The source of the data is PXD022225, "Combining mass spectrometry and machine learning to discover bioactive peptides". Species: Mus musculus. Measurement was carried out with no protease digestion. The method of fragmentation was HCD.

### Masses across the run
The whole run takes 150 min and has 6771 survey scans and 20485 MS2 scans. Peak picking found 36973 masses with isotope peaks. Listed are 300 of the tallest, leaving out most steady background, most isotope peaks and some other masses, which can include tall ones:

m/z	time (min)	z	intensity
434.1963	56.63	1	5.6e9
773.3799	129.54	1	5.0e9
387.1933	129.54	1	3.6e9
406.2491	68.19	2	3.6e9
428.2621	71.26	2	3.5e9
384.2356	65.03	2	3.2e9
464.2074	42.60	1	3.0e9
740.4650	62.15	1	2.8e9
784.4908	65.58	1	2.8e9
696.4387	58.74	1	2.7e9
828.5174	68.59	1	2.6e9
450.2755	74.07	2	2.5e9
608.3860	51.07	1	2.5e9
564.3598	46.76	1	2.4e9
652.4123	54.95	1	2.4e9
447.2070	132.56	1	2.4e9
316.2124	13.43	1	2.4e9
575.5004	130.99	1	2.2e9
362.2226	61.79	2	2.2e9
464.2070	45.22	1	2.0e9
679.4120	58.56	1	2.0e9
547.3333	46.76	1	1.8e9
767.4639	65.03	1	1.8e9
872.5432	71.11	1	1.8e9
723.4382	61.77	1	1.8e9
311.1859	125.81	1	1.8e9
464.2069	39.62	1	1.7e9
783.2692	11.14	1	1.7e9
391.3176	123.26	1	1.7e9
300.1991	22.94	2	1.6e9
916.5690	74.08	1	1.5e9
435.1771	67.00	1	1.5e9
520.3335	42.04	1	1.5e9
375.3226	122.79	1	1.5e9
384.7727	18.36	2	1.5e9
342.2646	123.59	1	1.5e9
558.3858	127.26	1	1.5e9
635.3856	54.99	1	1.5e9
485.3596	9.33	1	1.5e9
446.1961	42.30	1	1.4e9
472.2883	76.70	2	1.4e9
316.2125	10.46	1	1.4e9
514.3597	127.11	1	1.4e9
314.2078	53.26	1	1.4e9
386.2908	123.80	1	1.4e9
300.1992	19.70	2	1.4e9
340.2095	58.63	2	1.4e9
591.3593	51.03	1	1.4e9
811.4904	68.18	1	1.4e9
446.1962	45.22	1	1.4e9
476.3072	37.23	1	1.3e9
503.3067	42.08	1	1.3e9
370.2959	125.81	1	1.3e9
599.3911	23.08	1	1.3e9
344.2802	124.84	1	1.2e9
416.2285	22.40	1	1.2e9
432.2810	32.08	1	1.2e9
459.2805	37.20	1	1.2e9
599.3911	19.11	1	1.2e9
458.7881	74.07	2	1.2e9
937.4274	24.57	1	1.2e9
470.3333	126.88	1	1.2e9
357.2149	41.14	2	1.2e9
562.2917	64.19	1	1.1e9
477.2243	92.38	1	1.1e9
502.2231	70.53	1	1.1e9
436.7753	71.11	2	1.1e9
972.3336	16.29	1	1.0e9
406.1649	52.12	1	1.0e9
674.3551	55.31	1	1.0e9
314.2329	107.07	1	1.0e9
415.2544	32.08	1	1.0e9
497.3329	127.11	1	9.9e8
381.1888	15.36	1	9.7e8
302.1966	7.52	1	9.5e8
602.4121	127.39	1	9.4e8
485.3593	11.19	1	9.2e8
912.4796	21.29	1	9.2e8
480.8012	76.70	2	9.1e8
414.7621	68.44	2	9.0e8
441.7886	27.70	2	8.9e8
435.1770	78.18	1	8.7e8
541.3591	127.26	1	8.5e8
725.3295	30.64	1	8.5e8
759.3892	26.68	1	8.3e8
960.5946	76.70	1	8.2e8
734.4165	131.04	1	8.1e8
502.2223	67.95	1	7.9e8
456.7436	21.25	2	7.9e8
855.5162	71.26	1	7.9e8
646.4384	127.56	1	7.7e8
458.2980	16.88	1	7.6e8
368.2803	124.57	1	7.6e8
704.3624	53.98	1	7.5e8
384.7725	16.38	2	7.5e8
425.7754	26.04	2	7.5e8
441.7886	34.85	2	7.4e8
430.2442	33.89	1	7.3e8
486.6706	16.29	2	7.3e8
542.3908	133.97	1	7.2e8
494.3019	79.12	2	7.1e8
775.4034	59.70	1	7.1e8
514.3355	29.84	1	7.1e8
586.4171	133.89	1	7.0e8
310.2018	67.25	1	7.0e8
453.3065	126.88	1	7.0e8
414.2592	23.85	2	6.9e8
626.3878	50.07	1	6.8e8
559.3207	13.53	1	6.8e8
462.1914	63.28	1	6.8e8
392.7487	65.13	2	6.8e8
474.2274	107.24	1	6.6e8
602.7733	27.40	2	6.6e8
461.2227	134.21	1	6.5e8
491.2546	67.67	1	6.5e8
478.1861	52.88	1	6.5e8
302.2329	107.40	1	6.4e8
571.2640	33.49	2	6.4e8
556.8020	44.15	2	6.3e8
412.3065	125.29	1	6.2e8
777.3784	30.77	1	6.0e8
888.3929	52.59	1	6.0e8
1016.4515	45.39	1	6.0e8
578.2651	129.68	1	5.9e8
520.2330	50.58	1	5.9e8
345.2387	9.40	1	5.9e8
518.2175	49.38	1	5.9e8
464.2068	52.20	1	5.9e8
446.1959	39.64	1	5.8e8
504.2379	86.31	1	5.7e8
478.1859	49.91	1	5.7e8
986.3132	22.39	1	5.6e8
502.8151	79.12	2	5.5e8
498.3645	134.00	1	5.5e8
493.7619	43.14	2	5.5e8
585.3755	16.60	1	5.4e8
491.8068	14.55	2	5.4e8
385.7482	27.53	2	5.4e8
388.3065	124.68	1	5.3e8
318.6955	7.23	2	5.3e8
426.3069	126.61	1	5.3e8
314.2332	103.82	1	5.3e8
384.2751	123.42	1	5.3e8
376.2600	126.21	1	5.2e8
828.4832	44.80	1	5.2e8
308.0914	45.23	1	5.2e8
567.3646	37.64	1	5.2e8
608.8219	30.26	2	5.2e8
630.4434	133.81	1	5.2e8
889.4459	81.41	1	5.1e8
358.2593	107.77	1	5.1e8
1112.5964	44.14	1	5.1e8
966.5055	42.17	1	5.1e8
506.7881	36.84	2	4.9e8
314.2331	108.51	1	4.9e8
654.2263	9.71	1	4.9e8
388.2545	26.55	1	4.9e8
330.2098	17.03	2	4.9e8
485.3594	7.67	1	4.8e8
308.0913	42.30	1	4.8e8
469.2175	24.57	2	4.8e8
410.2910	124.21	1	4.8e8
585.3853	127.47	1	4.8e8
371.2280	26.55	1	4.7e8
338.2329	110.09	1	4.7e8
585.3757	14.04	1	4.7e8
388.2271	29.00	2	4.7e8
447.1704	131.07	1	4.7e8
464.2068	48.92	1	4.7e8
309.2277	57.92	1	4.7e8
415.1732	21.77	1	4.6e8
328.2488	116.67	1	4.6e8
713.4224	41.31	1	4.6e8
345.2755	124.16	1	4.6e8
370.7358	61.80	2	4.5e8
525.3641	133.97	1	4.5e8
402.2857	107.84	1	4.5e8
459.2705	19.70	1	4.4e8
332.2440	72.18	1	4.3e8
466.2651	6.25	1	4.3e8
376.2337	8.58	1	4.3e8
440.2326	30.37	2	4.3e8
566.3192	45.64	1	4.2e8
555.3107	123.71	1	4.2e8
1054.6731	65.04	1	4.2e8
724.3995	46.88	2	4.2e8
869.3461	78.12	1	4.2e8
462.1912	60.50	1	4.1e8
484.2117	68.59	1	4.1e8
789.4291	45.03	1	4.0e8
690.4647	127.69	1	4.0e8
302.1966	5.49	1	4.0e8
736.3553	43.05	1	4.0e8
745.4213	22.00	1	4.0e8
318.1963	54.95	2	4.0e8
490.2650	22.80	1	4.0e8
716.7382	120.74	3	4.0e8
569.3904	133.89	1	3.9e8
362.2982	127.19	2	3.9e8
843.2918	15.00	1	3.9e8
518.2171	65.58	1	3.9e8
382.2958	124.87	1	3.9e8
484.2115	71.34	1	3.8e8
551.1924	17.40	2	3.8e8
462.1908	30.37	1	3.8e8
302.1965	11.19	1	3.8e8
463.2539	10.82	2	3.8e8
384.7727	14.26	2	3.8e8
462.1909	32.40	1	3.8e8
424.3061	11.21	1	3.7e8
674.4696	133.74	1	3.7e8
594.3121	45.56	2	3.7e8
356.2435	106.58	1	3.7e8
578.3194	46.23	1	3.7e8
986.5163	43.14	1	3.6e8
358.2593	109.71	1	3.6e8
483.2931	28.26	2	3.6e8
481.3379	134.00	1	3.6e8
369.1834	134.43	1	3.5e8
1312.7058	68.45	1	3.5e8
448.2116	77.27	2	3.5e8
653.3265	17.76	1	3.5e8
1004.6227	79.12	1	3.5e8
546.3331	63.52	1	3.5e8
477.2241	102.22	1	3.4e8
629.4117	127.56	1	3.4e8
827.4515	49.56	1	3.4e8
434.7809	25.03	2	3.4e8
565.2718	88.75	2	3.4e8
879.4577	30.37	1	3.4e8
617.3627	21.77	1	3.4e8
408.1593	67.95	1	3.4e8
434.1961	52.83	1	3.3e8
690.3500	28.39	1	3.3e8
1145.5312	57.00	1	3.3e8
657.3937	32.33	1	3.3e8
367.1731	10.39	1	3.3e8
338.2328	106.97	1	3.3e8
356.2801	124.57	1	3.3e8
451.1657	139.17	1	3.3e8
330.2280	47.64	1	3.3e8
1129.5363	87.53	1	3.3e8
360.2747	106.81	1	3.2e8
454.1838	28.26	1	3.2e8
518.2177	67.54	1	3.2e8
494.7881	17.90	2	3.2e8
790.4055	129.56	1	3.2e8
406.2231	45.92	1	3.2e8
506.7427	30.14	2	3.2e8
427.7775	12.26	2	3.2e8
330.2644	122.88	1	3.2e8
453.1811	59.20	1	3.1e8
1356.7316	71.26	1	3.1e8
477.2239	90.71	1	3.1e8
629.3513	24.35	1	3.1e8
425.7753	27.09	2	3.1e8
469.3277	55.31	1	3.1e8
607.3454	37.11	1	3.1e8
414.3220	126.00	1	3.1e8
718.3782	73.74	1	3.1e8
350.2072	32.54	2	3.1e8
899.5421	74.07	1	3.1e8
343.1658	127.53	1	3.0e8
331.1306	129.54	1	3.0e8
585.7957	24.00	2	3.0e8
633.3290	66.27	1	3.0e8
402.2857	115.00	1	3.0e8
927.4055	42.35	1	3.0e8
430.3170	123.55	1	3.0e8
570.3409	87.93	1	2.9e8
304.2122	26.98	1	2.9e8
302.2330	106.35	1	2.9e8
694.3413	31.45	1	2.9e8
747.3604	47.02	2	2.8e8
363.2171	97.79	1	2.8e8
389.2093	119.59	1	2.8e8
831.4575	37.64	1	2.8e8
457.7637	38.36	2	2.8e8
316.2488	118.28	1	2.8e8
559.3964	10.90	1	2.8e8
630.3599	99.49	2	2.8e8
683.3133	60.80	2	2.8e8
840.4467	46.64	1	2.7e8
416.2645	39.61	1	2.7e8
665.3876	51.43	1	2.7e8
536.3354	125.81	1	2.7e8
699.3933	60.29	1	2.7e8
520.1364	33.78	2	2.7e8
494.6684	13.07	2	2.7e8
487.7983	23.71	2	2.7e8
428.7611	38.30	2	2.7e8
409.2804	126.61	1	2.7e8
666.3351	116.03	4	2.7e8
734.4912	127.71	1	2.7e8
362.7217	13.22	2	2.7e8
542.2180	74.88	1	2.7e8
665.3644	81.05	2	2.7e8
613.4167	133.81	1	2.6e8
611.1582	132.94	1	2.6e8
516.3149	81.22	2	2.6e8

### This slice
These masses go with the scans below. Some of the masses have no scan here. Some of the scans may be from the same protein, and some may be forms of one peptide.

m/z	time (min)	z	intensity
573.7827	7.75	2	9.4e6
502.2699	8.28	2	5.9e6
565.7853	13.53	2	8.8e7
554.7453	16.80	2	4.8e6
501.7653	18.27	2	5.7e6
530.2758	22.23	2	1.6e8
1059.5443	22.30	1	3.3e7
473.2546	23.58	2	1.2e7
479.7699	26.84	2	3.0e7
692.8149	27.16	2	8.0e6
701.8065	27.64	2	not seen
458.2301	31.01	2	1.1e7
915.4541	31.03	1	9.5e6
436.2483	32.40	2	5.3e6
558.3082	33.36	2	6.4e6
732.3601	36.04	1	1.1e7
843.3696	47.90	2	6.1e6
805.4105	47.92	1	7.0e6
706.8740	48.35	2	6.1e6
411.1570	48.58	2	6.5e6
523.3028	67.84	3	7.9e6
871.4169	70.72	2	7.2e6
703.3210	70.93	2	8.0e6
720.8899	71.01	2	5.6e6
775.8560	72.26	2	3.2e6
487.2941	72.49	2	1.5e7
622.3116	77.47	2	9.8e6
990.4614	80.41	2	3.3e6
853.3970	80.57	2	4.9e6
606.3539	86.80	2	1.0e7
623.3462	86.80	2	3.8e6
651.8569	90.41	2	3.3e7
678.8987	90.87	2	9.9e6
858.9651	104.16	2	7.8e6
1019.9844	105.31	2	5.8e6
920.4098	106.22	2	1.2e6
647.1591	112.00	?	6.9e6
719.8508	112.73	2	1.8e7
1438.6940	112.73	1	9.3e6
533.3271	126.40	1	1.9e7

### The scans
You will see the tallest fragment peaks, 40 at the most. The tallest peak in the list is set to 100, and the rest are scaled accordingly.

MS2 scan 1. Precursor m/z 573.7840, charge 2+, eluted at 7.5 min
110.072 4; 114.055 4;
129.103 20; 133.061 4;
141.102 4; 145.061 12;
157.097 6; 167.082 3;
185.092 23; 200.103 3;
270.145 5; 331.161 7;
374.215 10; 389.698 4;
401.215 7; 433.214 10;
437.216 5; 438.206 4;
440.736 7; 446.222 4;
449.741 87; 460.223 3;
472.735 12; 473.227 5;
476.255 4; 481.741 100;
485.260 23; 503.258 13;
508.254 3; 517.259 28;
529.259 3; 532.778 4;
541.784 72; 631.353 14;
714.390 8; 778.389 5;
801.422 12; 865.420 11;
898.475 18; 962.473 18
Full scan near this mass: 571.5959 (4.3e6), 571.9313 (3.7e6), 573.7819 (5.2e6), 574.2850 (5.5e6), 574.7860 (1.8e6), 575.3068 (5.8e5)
Assigned peaks: 114.055 b1; 157.097 a2; 167.082 b2-18; 185.092 b2; 200.103 y2-18; 374.215 y3; 389.698 y6^2+; 401.215 y7-64^2+; 433.214 y7^2+; 449.741 y8-64^2+; 460.223 internal PSM[+15.9949]K; 472.735 y8-18^2+; 473.227 y8-17^2+; 481.741 y8^2+; 485.260 y9-64^2+; 503.258 y4; 508.254 y9-18^2+; 517.259 y9^2+; 529.259 b9^2+; 541.784 precursor-64^2+; 631.353 y5; 714.390 y6-64; 778.389 y6; 801.422 y7-64; 865.420 y7; 898.475 y8-64; 962.473 y8
Proposed sequence: [+42.0106]-AAPSM[+15.9949]KERQA, 99%
Source protein: Cytochrome c oxidase assembly factor 6 homolog (Coa6, Q8BGD8)

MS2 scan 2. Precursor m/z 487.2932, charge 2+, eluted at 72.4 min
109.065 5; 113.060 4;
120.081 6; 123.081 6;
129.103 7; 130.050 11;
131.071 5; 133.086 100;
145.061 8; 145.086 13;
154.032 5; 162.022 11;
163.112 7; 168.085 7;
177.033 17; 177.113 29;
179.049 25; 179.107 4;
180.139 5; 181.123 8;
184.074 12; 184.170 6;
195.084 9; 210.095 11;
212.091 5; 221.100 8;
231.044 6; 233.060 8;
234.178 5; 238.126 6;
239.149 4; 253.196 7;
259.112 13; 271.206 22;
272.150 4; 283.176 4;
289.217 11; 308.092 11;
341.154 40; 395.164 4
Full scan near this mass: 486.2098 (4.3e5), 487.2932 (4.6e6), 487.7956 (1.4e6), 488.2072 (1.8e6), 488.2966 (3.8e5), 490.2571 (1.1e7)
Assigned peaks: no ion series assigned
Proposed sequence: no confident match

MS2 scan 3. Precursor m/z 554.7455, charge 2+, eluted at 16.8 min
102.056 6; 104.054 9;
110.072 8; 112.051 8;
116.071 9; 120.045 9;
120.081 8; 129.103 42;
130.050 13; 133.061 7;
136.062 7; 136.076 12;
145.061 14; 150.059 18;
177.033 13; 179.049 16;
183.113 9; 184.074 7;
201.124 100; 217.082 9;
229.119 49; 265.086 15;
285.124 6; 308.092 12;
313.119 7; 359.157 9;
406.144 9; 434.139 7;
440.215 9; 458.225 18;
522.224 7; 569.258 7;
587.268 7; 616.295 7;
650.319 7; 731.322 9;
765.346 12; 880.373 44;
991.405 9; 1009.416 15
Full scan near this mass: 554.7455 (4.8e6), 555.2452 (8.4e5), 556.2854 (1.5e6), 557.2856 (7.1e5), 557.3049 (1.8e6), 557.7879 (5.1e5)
Assigned peaks: 102.056 immonium E; 104.054 immonium M; 150.059 y1; 201.124 a2; 217.082 internal TD; 229.119 b2; 265.086 y2; 359.157 internal DDK; 458.225 internal DDKV; 522.224 y5; 569.258 b5-18; 587.268 b5; 650.319 y6; 765.346 y7; 880.373 y8; 991.405 y9-18; 1009.416 y9
Proposed sequence: VEDDKVGTDM, 99%
Source protein: Elongation factor 1-beta (Eef1b, O70251)

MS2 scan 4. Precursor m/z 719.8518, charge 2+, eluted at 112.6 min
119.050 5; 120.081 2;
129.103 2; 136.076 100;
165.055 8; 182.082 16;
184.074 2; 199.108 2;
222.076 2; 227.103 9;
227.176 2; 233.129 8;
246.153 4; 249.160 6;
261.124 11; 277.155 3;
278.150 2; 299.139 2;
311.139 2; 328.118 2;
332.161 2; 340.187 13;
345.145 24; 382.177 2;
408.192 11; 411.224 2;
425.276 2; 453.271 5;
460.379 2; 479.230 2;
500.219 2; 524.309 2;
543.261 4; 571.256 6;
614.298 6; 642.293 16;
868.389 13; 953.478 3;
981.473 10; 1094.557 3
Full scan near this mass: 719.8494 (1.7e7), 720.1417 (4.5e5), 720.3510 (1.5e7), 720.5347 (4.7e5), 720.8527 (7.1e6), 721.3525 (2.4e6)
Assigned peaks: 120.081 immonium F; 136.076 immonium Y; 182.082 y1; 199.108 internal PE-28; 227.103 internal PE; 227.176 internal LL; 233.129 a2; 249.160 internal LY-28; 261.124 b2; 277.155 internal LY; 311.139 internal YF; 332.161 internal YAP; 340.187 internal PEL; 345.145 y2; 382.177 internal FYA; 408.192 b3; 411.224 internal APEL; 453.271 internal PELL; 479.230 internal FYAP; 543.261 a4; 571.256 b4; 614.298 a5; 642.293 b5; 868.389 b7; 953.478 a8; 981.473 b8; 1094.557 b9
Proposed sequence: PYFYAPELLYY, 90%
Source protein: Albumin (Alb, P07724)

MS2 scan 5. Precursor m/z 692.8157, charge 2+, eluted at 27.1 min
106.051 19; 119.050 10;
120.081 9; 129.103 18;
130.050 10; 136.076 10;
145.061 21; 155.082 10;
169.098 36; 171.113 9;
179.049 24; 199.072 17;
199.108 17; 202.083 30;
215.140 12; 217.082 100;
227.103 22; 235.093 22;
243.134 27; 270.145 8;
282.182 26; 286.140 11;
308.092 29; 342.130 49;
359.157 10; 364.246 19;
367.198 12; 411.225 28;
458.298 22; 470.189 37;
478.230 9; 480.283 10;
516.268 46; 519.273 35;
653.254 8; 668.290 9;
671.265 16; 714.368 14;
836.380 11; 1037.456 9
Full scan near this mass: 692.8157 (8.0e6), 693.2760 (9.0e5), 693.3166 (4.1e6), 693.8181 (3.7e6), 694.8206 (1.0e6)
Assigned peaks: 106.051 y1; 202.083 b2; 217.082 y2-18; 235.093 y2; 270.145 internal TPA; 282.182 internal PAI; 342.130 internal PED; 367.198 internal PTPA; 411.225 internal PAIE; 470.189 internal PEDQ; 480.283 internal PTPAI; 516.268 y5; 653.254 b6-18; 668.290 internal PEDQPT; 671.265 b6; 714.368 y7; 1037.456 b10
Proposed sequence: SNPEDQPTPAIES, 99%
Source protein: Apolipoprotein C-III (Apoc3, P33622)

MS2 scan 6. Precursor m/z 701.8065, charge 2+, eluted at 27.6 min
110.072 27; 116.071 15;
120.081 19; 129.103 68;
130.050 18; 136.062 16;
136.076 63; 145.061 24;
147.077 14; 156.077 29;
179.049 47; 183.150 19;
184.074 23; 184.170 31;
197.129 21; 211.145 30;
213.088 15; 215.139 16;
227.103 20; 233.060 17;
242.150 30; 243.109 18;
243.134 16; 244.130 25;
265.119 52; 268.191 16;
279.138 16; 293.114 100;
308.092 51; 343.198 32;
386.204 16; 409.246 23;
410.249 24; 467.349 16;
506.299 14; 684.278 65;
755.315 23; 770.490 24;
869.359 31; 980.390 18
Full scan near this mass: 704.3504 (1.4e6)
Assigned peaks: 110.072 immonium H; 136.076 immonium Y; 156.077 y1; 265.119 a2; 293.114 b2; 684.278 y6; 755.315 y7; 869.359 y8; 980.390 y9-17
Proposed sequence: YEIQNAPEQACH, 90%
Source protein: 14-3-3 protein gamma (Ywhag, P61982)

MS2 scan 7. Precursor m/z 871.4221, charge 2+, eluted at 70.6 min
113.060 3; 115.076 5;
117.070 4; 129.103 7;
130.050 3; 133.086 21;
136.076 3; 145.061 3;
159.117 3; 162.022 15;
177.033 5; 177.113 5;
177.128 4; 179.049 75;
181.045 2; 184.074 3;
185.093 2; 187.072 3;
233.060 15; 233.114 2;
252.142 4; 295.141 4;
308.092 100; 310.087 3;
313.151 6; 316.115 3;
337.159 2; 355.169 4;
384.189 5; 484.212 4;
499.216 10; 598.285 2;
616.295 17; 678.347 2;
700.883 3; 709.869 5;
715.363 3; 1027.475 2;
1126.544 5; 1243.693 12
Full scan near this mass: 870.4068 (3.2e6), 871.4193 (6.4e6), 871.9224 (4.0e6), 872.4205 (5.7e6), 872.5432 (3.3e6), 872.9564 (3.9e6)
Assigned peaks: 136.076 immonium Y; 187.072 b2; 233.114 y2; 384.189 b4-18; 598.285 y6-18; 616.295 y6; 678.347 b6; 715.363 y7; 1027.475 b9; 1126.544 b10
Proposed sequence: ADKSYIEGYVPSQADV, 90%
Source protein: Elongation factor 1-beta (Eef1b, O70251)

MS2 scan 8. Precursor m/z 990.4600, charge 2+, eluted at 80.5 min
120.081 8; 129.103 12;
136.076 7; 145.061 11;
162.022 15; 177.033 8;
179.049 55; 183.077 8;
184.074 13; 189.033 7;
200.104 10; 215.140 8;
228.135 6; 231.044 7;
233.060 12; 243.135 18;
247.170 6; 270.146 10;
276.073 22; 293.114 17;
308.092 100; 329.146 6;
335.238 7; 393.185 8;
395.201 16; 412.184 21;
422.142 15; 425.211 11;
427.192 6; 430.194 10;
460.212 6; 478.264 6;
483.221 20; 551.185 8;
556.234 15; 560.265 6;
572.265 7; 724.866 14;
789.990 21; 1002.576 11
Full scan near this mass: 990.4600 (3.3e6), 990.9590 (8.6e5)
Assigned peaks: 136.076 immonium Y; 183.077 b2-18; 293.114 y2-18; 329.146 b3; 412.184 b4-18; 430.194 b4; 483.221 b5-18
Proposed sequence: [+42.0106]-SAQTASGPTEDQVEILEY, 60%
Source protein: Homeodomain-only protein (Hopx, Q8R1H0), if the peptide is right

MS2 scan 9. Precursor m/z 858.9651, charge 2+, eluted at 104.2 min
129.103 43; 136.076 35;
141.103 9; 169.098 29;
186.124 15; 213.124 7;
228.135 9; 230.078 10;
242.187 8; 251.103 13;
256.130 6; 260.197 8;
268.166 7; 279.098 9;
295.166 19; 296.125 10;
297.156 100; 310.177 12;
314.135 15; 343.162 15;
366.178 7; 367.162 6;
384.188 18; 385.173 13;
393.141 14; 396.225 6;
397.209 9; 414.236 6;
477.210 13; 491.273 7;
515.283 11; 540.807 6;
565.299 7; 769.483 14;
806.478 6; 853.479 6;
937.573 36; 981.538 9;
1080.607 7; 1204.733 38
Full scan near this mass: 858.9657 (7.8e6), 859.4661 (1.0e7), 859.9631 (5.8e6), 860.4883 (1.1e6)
Assigned peaks: 136.076 immonium Y; 295.166 y2; 396.225 b4-18; 397.209 b4-17; 414.236 b4; 491.273 b10^2+; 515.283 b5; 540.807 b11^2+; 853.479 b9; 981.538 b10; 1080.607 b11
Proposed sequence: GDLKTPAGLQVLNDYL, 90%
Source protein: Elongation factor 1-beta (Eef1b, O70251)

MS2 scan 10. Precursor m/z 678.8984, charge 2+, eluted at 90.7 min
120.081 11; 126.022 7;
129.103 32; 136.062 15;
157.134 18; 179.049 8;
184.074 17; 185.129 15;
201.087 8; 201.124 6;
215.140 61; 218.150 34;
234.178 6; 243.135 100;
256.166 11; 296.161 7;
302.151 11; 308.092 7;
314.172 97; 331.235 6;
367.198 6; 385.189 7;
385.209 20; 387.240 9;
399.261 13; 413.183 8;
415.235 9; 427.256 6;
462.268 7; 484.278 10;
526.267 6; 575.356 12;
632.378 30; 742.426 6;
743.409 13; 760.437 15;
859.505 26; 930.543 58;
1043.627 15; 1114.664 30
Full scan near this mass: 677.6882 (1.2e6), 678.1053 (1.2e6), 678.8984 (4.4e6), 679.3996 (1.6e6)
Assigned peaks: 120.081 immonium F; 157.134 internal AI-28; 185.129 internal AI; 201.087 internal EA; 201.124 y2-17; 215.140 a2; 218.150 y2; 243.135 b2; 256.166 internal AIA; 296.161 b3-18; 302.151 internal GPF; 314.172 b3; 331.235 y3; 385.209 internal EAIA; 399.261 a4; 415.235 internal GPFI; 427.256 b4; 575.356 y5; 632.378 y6; 743.409 y7-17; 760.437 y7; 859.505 y8; 930.543 y9; 1043.627 y10; 1114.664 y11
Proposed sequence: IEAIAVQGPFIKA, 99%
Source protein: 2-iminobutanoate/2-iminopropanoate deaminase (Rida, P52760)

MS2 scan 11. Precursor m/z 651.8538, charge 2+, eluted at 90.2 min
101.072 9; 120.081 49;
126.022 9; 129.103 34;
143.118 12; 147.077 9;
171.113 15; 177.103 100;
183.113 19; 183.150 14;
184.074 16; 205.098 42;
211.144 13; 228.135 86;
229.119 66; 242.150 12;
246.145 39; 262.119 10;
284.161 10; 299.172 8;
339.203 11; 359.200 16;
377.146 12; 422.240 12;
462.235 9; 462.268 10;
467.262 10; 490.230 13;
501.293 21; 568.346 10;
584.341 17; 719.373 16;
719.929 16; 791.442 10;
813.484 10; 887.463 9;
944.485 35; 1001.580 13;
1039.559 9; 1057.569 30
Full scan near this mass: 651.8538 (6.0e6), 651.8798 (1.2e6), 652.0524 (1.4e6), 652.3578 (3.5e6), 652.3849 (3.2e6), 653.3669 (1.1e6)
Assigned peaks: 101.072 immonium Q; 120.081 immonium F; 143.118 internal GL-28; 171.113 internal GL; 177.103 a2; 205.098 b2; 228.135 y2-18; 229.119 y2-17; 242.150 internal LQ; 246.145 y2; 262.119 b3; 299.172 internal GLQ; 339.203 internal PAGL; 377.146 b4; 462.235 a5; 467.262 internal PAGLQ; 490.230 b5; 584.341 y6; 719.373 b7; 813.484 y8; 887.463 b9; 944.485 b10; 1039.559 b11-18; 1057.569 b11
Proposed sequence: GFGDLKTPAGLQV, 90%
Source protein: Elongation factor 1-beta (Eef1b, O70251)

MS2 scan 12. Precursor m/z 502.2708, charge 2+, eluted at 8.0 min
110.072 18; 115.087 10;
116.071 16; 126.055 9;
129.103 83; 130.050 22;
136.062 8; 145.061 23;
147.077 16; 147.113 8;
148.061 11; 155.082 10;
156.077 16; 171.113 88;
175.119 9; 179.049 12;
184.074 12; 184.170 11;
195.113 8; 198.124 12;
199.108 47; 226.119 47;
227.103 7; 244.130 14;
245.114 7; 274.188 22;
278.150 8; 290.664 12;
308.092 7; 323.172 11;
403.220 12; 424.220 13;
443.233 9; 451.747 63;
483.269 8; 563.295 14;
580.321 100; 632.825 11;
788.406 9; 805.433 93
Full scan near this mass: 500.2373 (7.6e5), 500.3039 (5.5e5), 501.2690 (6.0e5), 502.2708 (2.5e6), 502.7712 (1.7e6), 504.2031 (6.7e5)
Assigned peaks: 171.113 a2; 195.113 internal PP; 198.124 internal PQ-28; 199.108 b2; 226.119 internal PQ; 278.150 b3-18; 290.664 y5^2+; 323.172 internal PPQ; 403.220 y7^2+; 424.220 b4; 443.233 y8-17^2+; 451.747 y8^2+; 483.269 y4; 563.295 y5-17; 580.321 y5; 788.406 y7-17; 805.433 y7
Proposed sequence: TPPQPPPRN, 99%
Source protein: Disabled homolog 2 (Dab2, P98078)

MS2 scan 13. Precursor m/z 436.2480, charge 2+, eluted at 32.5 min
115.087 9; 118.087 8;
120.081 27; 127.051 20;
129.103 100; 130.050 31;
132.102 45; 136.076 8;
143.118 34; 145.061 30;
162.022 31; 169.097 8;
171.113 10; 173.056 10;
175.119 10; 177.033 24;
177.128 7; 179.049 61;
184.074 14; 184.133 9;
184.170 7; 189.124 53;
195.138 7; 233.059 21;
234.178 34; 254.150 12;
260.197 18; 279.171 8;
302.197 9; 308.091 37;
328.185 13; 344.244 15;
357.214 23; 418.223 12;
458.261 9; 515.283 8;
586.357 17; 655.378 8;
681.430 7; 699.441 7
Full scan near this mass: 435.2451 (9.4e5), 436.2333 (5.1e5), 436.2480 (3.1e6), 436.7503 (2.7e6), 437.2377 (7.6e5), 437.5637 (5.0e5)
Assigned peaks: 132.102 y1; 145.061 a2; 171.113 y2-18; 173.056 b2; 189.124 y2; 357.214 y4; 458.261 y5; 515.283 b5; 586.357 y6; 681.430 y7-18; 699.441 y7
Proposed sequence: GDLKTPAGL, 99%
Source protein: Elongation factor 1-beta (Eef1b, O70251)

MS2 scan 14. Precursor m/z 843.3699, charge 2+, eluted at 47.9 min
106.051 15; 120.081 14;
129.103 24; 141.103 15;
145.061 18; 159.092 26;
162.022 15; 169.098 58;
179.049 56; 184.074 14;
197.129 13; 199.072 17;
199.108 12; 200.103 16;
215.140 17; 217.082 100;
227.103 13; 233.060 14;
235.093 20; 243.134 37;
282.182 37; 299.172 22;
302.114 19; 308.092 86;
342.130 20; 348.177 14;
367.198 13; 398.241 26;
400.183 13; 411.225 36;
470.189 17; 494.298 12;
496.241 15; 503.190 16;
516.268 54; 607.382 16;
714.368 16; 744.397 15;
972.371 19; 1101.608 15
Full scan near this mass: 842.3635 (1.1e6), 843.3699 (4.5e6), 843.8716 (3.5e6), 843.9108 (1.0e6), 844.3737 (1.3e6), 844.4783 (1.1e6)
Relative to scan 5, this peptide measures about 301.11 Da heavier. The peaks in common include that scan's y1, y2, y5 and y7. Shifted by that mass: scan 5's b2 to 503.190 (b4 here), b6 to 972.371 (b8 here).
Assigned peaks: 106.051 y1; 159.092 immonium W; 217.082 y2-18; 235.093 y2; 282.182 internal PAI; 302.114 b2; 342.130 internal PED; 348.177 y3; 367.198 internal PTPA; 411.225 internal PAIE; 470.189 internal PEDQ; 503.190 b4; 516.268 y5; 714.368 y7; 972.371 b8
Proposed sequence: WDSNPEDQPTPAIES, 99%
Source protein: Apolipoprotein C-III (Apoc3, P33622)

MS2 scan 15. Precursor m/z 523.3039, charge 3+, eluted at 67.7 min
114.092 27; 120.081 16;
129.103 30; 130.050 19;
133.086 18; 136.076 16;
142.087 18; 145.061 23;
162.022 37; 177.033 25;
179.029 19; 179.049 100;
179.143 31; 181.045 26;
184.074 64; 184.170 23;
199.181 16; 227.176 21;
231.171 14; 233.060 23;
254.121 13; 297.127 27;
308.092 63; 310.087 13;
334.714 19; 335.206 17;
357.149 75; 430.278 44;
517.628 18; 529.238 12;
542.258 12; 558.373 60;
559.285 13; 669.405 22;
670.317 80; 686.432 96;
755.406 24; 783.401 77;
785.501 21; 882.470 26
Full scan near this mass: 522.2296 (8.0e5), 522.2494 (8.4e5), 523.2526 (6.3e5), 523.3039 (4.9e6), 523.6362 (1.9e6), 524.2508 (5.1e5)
Assigned peaks: 114.092 a1; 142.087 b1; 335.206 y6-17^2+; 430.278 y4; 517.628 precursor-17^3+; 529.238 internal DREQ; 542.258 b4; 558.373 y5; 669.405 y6-17; 670.317 b5; 686.432 y6; 755.406 a6; 783.401 b6; 785.501 y7; 882.470 b7
Proposed sequence: [+42.0106]-VDREQLVQKARLA, 99%
Source protein: 14-3-3 protein gamma (Ywhag, P61982)

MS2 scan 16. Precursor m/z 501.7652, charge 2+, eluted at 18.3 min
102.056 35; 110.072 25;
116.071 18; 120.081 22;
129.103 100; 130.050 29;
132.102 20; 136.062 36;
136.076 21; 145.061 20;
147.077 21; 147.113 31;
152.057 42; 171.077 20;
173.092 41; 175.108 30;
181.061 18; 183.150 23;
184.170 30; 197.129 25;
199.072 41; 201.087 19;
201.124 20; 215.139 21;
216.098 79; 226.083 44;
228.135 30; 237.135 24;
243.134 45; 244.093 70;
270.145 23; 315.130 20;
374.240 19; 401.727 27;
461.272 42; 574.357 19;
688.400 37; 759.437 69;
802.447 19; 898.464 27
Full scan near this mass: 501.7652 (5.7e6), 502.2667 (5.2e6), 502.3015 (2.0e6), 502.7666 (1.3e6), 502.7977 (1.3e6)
Assigned peaks: 102.056 immonium E; 129.103 y1-18; 147.113 y1; 216.098 a2; 226.083 b2-18; 244.093 b2; 315.130 b3; 374.240 y3; 461.272 y4; 574.357 y5; 688.400 y6; 759.437 y7
Proposed sequence: NEANLSNLK, 99%
Source protein: Proteasome activator complex subunit 1 (Psme1, P97371)

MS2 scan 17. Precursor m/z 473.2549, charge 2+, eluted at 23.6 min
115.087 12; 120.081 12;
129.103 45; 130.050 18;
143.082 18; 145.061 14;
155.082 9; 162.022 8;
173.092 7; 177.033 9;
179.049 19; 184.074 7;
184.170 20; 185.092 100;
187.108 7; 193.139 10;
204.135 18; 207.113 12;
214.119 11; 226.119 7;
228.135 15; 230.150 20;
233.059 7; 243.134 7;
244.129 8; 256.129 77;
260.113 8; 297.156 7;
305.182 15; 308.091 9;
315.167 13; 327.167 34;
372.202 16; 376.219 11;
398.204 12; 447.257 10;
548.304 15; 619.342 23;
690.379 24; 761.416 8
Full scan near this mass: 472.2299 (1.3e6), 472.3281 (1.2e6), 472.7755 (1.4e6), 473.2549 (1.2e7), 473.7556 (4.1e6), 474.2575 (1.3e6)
Assigned peaks: 115.087 internal AA-28; 143.082 internal AA; 155.082 internal AT-18; 173.092 internal AT; 185.092 b2; 187.108 y2-17; 204.135 y2; 214.119 internal AAA; 226.119 internal AAT-18; 228.135 a3; 230.150 internal TK; 244.129 internal AAT; 256.129 b3; 305.182 y3; 315.167 internal AAAT; 327.167 b4; 372.202 y9-18^2+; 376.219 y4; 398.204 b5; 447.257 y5; 548.304 y6; 619.342 y7; 690.379 y8; 761.416 y9
Proposed sequence: [+42.0106]-AAAAATAATKG, 99%
Source protein: Very-long-chain (3R)-3-hydroxyacyl-CoA dehydratase 2 (Hacd2, Q9D3B1)

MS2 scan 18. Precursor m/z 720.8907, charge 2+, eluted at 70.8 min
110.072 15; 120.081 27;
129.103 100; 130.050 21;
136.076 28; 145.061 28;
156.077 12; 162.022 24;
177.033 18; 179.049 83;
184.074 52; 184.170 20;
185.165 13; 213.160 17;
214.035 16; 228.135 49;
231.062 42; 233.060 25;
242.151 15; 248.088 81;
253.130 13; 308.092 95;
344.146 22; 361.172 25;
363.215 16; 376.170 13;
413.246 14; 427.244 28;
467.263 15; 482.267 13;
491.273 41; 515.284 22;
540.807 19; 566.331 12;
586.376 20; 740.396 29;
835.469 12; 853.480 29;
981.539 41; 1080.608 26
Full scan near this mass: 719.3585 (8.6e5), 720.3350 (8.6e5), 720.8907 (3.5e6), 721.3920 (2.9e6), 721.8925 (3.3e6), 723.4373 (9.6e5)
Against scan 9, the neutral mass is about 276.15 Da lighter. Shared peaks include that scan's b5, b9, b10, b10^2+, b11 and b11^2+.
Assigned peaks: 145.061 a2; 231.062 y2-17; 242.151 internal AGL; 248.088 y2; 344.146 y3-17; 361.172 y3; 427.244 b9^2+; 467.263 internal PAGLQ; 482.267 b10-18^2+; 491.273 b10^2+; 515.284 b5; 540.807 b11^2+; 566.331 internal PAGLQV; 740.396 b8; 835.469 b9-18; 853.480 b9; 981.539 b10; 1080.608 b11
Proposed sequence: GDLKTPAGLQVLND, 90%
Source protein: Elongation factor 1-beta (Eef1b, O70251)

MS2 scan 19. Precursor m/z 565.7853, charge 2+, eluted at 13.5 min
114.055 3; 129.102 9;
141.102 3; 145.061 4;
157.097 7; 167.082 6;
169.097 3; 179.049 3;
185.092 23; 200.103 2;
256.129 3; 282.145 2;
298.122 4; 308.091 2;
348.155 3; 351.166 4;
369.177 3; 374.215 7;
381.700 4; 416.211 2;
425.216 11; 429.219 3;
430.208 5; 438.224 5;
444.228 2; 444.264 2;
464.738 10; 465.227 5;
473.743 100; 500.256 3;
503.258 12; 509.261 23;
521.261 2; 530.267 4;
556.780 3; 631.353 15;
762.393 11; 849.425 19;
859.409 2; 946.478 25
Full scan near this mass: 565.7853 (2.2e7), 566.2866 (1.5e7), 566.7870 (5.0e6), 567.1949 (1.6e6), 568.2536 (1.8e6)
Relative to scan 1, this peptide measures about 16.00 Da lighter. Shared peaks include that scan's b1, b2, y3, y4 and y5. Shifted by that mass, divided by the ion's charge: scan 1's b9^2+ to 521.261, y6 to 762.393, y6^2+ to 381.700, y7 to 849.425, y7^2+ to 425.216.
Assigned peaks: 114.055 b1; 141.102 internal AP-28; 157.097 a2; 167.082 b2-18; 169.097 internal AP; 185.092 b2; 200.103 y2-18; 256.129 internal APS; 282.145 b3; 351.166 b4-18; 369.177 b4; 374.215 y3; 381.700 y6^2+; 416.211 y7-18^2+; 425.216 y7^2+; 444.228 internal PSMK; 464.738 y8-18^2+; 465.227 y8-17^2+; 473.743 y8^2+; 500.256 y9-18^2+; 503.258 y4; 509.261 y9^2+; 521.261 b9^2+; 556.780 precursor-18^2+; 631.353 y5; 762.393 y6; 849.425 y7; 946.478 y8
Proposed sequence: [+42.0106]-AAPSMKERQA, 99%
Source protein: Cytochrome c oxidase assembly factor 6 homolog (Coa6, Q8BGD8)

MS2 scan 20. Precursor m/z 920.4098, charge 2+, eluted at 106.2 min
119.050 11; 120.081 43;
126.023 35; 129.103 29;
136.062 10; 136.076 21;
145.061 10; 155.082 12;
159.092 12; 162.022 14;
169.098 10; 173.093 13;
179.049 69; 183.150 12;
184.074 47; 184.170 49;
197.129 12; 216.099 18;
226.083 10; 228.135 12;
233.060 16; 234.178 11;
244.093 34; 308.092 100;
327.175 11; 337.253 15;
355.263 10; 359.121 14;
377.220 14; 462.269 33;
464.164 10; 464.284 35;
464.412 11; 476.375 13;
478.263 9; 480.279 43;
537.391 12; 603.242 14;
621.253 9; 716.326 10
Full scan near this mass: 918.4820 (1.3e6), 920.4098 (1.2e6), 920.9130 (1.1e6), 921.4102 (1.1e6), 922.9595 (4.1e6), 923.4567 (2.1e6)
Assigned peaks: 120.081 immonium F; 155.082 b2-18; 173.093 b2; 464.164 y4; 603.242 b6-18; 621.253 b6; 716.326 b7-18
Proposed sequence: TAFDDAIAELDTLNEDS, 60%
Source protein: 14-3-3 protein gamma (Ywhag, P61982), if the peptide is right

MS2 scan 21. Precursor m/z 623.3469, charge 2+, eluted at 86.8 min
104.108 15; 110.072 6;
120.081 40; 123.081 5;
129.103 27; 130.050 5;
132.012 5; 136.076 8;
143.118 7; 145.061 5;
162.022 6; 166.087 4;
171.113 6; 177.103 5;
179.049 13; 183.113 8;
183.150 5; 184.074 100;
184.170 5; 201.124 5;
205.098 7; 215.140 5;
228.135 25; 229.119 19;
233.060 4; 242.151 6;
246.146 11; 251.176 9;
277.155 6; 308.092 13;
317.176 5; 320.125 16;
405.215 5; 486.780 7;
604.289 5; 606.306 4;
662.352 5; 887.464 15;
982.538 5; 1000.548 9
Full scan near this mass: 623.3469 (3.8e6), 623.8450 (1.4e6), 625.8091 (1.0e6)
Relative to scan 11, this peptide measures about 57.01 Da lighter. Shared peaks include that scan's y2. Shifted by that mass: that scan's b4 to 320.125 (b3 here), b7 to 662.352 (b6 here), b10 to 887.464 (b9 here), b11 to 1000.548 (b10 here).
Assigned peaks: 120.081 immonium F; 177.103 a2; 205.098 b2; 228.135 y2-18; 229.119 y2-17; 242.151 internal AGL; 246.146 y2; 320.125 b3; 662.352 b6; 887.464 b9; 982.538 b10-18; 1000.548 b10
Proposed sequence: FGDLKTPAGLQV, 90%
Source protein: Elongation factor 1-beta (Eef1b, O70251)

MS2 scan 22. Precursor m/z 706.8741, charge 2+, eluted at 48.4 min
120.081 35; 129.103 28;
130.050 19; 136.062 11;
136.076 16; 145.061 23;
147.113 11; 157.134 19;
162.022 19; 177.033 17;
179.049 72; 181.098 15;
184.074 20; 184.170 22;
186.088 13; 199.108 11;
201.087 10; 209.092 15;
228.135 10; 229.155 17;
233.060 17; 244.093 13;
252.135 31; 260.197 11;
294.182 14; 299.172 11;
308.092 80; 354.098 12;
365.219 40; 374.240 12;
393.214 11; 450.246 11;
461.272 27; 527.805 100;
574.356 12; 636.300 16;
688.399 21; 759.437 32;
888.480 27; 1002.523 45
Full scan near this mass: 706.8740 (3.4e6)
Compared with scan 16, the neutral mass is about 410.22 Da heavier. The peaks in common include scan 16's y1, y3, y4, y5, y6 and y7.
Assigned peaks: 129.103 y1-18; 147.113 y1; 199.108 a2; 209.092 b2-18; 260.197 y2; 299.172 internal ALN; 374.240 y3; 393.214 b4-18; 461.272 y4; 574.356 y5; 636.300 b6-18; 688.399 y6; 759.437 y7; 888.480 y8; 1002.523 y9
Proposed sequence: EPALNEANLSNLK, 99%
Source protein: Proteasome activator complex subunit 1 (Psme1, P97371)

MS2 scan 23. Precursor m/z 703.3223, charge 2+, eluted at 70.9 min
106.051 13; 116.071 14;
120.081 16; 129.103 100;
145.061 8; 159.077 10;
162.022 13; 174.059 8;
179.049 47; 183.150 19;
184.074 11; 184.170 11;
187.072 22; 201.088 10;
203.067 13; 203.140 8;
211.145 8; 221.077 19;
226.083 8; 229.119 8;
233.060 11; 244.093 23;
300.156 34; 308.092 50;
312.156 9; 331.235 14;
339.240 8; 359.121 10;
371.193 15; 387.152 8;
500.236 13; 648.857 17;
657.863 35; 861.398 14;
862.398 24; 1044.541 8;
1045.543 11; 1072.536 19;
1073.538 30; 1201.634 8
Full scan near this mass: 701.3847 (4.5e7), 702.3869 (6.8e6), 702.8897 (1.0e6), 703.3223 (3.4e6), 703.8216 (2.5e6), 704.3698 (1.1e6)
Assigned peaks: 106.051 y1; 159.077 a2; 187.072 b2; 203.067 y2-18; 221.077 y2; 300.156 b3; 371.193 b4; 500.236 b5
Proposed sequence: DAIAELDTLNEDS, 99%
Source protein: 14-3-3 protein gamma (Ywhag, P61982) (or a close relative)

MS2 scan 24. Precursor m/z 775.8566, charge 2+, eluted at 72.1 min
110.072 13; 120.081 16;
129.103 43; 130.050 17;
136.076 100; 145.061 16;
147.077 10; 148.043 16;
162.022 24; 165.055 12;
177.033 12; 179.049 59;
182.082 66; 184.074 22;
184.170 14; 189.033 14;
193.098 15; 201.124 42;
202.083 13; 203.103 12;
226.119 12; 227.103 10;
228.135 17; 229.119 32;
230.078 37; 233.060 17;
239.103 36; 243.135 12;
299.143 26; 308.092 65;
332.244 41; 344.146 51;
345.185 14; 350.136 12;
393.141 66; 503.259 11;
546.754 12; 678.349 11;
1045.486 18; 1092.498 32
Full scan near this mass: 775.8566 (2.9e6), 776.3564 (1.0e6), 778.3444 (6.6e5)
Assigned peaks: 136.076 immonium Y; 182.082 y1; 202.083 a2; 230.078 b2; 239.103 y2; 350.136 y3-18; 393.141 b3; 1045.486 y9
Proposed sequence: NDYLADKSYIEGY, 90%
Source protein: Elongation factor 1-beta (Eef1b, O70251)

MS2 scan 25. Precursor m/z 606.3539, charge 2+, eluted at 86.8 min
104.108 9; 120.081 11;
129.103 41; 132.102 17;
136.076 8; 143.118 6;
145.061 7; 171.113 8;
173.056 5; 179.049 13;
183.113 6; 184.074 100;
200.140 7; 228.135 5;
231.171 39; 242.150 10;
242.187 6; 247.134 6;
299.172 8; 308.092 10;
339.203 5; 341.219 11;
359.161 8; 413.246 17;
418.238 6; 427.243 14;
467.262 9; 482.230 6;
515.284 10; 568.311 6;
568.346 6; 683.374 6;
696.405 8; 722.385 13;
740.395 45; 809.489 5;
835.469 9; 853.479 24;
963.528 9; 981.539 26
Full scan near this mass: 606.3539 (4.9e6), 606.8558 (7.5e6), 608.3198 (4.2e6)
Against scan 18, the neutral mass is about 229.07 Da lighter. The peaks in common include scan 18's b5, b8, b9, b9^2+ and b10. Moved by the same mass: scan 18's y3 to 132.102 (y1 here).
Assigned peaks: 132.102 y1; 143.118 internal GL-28; 145.061 a2; 171.113 internal GL; 173.056 b2; 200.140 internal QV-28; 228.135 internal QV; 231.171 y2; 242.150 internal LQ; 242.187 internal LK; 299.172 internal GLQ; 339.203 internal PAGL; 341.219 y3-18; 418.238 b9-18^2+; 427.243 b9^2+; 467.262 internal PAGLQ; 515.284 b5; 683.374 b7; 722.385 b8-18; 740.395 b8; 835.469 b9-18; 853.479 b9; 963.528 b10-18; 981.539 b10
Proposed sequence: GDLKTPAGLQVL, 99%
Source protein: Elongation factor 1-beta (Eef1b, O70251)

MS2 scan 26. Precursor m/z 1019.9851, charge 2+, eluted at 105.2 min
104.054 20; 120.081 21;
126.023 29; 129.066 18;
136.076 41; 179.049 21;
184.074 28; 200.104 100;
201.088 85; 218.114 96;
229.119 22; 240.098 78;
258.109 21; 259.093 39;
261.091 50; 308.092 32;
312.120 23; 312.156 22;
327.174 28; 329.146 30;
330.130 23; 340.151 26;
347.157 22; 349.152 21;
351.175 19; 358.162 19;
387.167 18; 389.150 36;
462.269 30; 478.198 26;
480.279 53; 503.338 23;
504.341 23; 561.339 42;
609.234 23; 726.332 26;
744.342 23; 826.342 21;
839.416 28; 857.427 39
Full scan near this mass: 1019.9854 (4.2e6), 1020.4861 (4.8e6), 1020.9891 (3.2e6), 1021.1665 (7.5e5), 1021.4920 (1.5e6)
Assigned peaks: 104.054 immonium M; 136.076 immonium Y; 200.104 y2-18; 201.088 y2-17; 218.114 y2; 229.119 internal EV; 240.098 internal EQ-18; 258.109 internal EQ; 259.093 b2; 261.091 internal ME; 329.146 y3-18; 330.130 y3-17; 340.151 b3-18; 347.157 y3; 349.152 internal QGY; 358.162 b3; 389.150 internal MEQ; 478.198 y4; 726.332 b7-18; 744.342 b7; 826.342 y7; 839.416 b8-18; 857.427 b8
Proposed sequence: EEVEGSLLLGSVQGYMEQA, 90%
Source protein: Apolipoprotein C-III (Apoc3, P33622)

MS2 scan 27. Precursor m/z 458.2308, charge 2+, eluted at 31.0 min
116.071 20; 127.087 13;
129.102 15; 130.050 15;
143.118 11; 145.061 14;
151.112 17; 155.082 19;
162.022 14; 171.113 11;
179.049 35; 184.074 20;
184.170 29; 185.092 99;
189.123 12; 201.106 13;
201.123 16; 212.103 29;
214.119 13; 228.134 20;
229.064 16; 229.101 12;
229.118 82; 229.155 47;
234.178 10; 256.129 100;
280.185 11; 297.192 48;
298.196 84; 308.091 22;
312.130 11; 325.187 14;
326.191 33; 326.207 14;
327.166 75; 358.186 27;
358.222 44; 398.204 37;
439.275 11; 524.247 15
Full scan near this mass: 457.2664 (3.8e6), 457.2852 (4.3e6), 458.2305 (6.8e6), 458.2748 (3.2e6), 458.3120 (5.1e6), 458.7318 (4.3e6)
Assigned peaks: 171.113 y2-18; 185.092 b2; 189.123 y2; 214.119 internal AAA; 228.134 a3; 256.129 b3; 327.166 b4; 398.204 b5; 524.247 b7-18
Proposed sequence: [+42.0106]-AAAAASGAGGVA, 90%
Source protein: Serine/threonine-protein kinase SIK3 (Sik3, Q6P4S6)

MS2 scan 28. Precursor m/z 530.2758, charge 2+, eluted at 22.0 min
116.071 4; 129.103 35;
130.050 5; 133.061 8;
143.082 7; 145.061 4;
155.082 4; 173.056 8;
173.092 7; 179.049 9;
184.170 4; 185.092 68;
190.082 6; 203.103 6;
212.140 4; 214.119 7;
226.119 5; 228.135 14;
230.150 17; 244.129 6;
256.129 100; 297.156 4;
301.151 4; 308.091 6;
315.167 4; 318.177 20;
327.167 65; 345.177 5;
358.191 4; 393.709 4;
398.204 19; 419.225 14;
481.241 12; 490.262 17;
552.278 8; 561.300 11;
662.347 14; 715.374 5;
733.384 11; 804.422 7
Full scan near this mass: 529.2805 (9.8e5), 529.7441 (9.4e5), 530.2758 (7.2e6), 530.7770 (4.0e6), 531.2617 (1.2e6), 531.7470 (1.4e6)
Against scan 17, this peptide measures about 114.04 Da heavier. The peaks in common include scan 17's b2, b3, b4 and b5. Moved by the same mass: that scan's y2 to 318.177 (y3 here), y3 to 419.225 (y4 here), y4 to 490.262 (y5 here), y5 to 561.300 (y6 here), y6 to 662.347 (y7 here).
Assigned peaks: 133.061 y1; 143.082 internal AA; 155.082 internal AT-18; 173.056 y2-17; 173.092 internal AT; 185.092 b2; 190.082 y2; 212.140 internal TK-18; 214.119 internal AAA; 226.119 internal AAT-18; 228.135 a3; 230.150 internal TK; 244.129 internal AAT; 256.129 b3; 301.151 y3-17; 315.167 internal AAAT; 318.177 y3; 327.167 b4; 345.177 internal TAAT; 358.191 y8-18^2+; 393.709 y9-18^2+; 398.204 b5; 419.225 y4; 481.241 b6-18; 490.262 y5; 552.278 b7-18; 561.300 y6; 662.347 y7; 715.374 y8-18; 733.384 y8; 804.422 y9
Proposed sequence: [+42.0106]-AAAAATAATKGN, 99%
Source protein: Very-long-chain (3R)-3-hydroxyacyl-CoA dehydratase 2 (Hacd2, Q9D3B1)

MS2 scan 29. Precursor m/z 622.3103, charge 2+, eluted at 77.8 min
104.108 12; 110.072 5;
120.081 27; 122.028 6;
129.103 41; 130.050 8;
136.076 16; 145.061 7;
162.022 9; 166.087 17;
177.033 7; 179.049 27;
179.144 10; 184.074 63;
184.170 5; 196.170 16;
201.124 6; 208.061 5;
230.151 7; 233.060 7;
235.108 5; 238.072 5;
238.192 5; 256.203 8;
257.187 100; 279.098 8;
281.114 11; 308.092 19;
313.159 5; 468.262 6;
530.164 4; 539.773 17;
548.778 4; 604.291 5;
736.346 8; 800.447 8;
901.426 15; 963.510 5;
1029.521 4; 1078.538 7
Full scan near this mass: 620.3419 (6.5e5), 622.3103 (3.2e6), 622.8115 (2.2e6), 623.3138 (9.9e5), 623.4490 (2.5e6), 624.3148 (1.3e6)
Assigned peaks: 120.081 immonium F; 136.076 immonium Y; 166.087 y1; 281.114 y2; 539.773 b9^2+; 800.447 b7; 901.426 y7; 963.510 b8; 1029.521 y8; 1078.538 b9
Proposed sequence: [+42.0106]-ATKARVMYDF, 99%
Source protein: Sorting nexin-9 (Snx9, Q91VH2)

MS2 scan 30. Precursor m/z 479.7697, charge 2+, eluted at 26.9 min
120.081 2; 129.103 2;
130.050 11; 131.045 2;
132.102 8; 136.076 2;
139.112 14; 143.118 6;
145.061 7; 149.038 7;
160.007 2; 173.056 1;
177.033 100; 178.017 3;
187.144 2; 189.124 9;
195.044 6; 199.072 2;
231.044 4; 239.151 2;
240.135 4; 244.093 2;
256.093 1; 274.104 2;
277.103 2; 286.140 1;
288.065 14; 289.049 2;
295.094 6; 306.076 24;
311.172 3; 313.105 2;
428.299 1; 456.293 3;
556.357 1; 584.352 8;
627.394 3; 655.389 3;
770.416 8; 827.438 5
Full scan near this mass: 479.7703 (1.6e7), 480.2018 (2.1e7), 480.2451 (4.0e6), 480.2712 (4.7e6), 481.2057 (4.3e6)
Assigned peaks: 132.102 y1; 189.124 y2; 239.151 b2-17; 286.140 y3-18; 428.299 a4; 456.293 b4; 556.357 a5; 584.352 b5; 627.394 a6; 655.389 b6; 770.416 b7; 827.438 b8
Proposed sequence: VRSIQADGL, 99%
Source protein: Elongation factor 1-beta (Eef1b, O70251)

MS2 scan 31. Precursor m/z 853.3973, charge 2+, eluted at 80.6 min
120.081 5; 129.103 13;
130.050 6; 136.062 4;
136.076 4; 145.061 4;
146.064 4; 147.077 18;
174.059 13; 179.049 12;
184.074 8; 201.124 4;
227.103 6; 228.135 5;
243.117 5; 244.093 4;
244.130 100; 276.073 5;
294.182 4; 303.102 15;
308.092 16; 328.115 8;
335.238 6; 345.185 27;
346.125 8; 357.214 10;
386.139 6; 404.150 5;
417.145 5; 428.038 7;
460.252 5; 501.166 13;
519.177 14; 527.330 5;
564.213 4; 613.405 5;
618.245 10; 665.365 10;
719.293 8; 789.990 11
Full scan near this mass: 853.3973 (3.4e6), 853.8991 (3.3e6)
Assigned peaks: 130.050 y1-17; 146.064 a1; 147.077 y1; 174.059 b1; 201.124 internal VT; 227.103 y2-17; 244.130 y2; 303.102 b2; 328.115 internal ETD-18; 346.125 internal ETD; 357.214 y3; 386.139 b3-18; 404.150 b3; 501.166 b4-18; 519.177 b4; 618.245 b5; 719.293 b6
Proposed sequence: [+42.0106]-METDVTSDTVEVLPQ, 99%
Source protein: Acyl-CoA dehydrogenase family member 11 (Acad11, Q80XL6)

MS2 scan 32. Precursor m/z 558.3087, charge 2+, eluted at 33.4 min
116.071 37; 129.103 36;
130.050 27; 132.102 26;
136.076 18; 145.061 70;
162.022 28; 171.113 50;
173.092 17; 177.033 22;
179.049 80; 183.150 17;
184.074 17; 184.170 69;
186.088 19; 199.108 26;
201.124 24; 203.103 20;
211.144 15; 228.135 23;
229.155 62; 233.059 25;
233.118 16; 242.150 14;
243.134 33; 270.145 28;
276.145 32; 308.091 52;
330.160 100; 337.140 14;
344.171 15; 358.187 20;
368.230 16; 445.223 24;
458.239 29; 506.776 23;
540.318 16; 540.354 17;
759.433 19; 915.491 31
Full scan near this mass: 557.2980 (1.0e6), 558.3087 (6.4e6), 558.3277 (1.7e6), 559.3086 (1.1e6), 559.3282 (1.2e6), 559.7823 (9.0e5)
Assigned peaks: 129.103 y1-18; 228.135 b2; 759.433 y7
Proposed sequence: LNEANLSNLK, 30%; else LSGWLDKLSP, 10%
Source protein: Proteasome activator complex subunit 1 (Psme1, P97371), if the peptide is right

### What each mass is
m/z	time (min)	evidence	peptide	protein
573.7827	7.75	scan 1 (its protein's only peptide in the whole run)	[+42.0106]-AAPSM[+15.9949]KERQA	Coa6 (rests on one peptide)
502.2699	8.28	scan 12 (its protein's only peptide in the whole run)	TPPQPPPRN	Dab2 (rests on one peptide)
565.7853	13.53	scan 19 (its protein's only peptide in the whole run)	[+42.0106]-AAPSMKERQA	Coa6 (rests on one peptide)
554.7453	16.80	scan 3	VEDDKVGTDM	Eef1b
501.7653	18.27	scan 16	NEANLSNLK	Psme1
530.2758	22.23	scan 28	[+42.0106]-AAAAATAATKGN	Hacd2
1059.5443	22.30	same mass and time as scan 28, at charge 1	[+42.0106]-AAAAATAATKGN	Hacd2
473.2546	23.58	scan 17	[+42.0106]-AAAAATAATKG	Hacd2
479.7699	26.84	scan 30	VRSIQADGL	Eef1b
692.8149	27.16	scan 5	SNPEDQPTPAIES	Apoc3
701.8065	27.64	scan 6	YEIQNAPEQACH	Ywhag
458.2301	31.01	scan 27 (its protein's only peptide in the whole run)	[+42.0106]-AAAAASGAGGVA	Sik3 (rests on one peptide)
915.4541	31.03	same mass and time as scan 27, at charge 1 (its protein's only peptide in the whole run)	[+42.0106]-AAAAASGAGGVA	Sik3 (rests on one peptide)
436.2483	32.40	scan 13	GDLKTPAGL	Eef1b
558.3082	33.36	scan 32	LNEANLSNLK (only a guess)	Psme1, if the peptide is right
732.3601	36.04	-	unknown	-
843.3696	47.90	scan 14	WDSNPEDQPTPAIES	Apoc3
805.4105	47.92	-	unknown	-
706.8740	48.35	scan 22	EPALNEANLSNLK	Psme1
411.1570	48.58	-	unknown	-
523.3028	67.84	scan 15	[+42.0106]-VDREQLVQKARLA	Ywhag
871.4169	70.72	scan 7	ADKSYIEGYVPSQADV	Eef1b
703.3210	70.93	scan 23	DAIAELDTLNEDS	Ywhag (or a close relative)
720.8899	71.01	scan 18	GDLKTPAGLQVLND	Eef1b
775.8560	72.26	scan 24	NDYLADKSYIEGY	Eef1b
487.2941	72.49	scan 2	unknown	-
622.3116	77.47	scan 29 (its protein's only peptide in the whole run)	[+42.0106]-ATKARVMYDF	Snx9 (rests on one peptide)
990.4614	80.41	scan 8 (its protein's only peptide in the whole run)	[+42.0106]-SAQTASGPTEDQVEILEY (uncertain)	Hopx, if the peptide is right (rests on one peptide)
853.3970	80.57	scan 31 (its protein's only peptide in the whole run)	[+42.0106]-METDVTSDTVEVLPQ	Acad11 (rests on one peptide)
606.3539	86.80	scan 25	GDLKTPAGLQVL	Eef1b
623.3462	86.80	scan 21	FGDLKTPAGLQV	Eef1b
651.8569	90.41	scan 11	GFGDLKTPAGLQV	Eef1b
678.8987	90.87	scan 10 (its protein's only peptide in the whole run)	IEAIAVQGPFIKA	Rida (rests on one peptide)
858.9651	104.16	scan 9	GDLKTPAGLQVLNDYL	Eef1b
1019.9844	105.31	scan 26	EEVEGSLLLGSVQGYMEQA	Apoc3
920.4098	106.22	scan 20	TAFDDAIAELDTLNEDS (uncertain)	Ywhag, if the peptide is right
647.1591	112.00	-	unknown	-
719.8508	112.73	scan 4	PYFYAPELLYY	Alb
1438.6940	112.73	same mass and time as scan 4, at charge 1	PYFYAPELLYY	Alb
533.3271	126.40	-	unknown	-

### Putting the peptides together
- Scans 3, 7, 9, 11, 13, 18, 21, 24, 25 and 30: 10 peptides of Elongation factor 1-beta (Eef1b, O70251). These scans cover residues 2-35, 162-170 and 193-202 of its 225 residues.
- Scans 5, 14 and 26: 3 peptides of Apolipoprotein C-III (Apoc3, P33622). These scans cover residues 21-39 and 85-99 of its 99 residues.
- Scans 6, 15 and 23: 3 peptides of 14-3-3 protein gamma (Ywhag, P61982). These scans cover residues 2-14, 184-195 and 203-215 of its 247 residues. 1 of the peptides could also come from a close relative. Scan 20 may belong here too.
- Scans 16 and 22: 2 peptides of Proteasome activator complex subunit 1 (Psme1, P97371). These scans cover residues 46-58 of its 249 residues. Scan 32 may belong here too.
- Scans 17 and 28: 2 peptides of Very-long-chain (3R)-3-hydroxyacyl-CoA dehydratase 2 (Hacd2, Q9D3B1). These scans cover residues 2-13 of its 254 residues.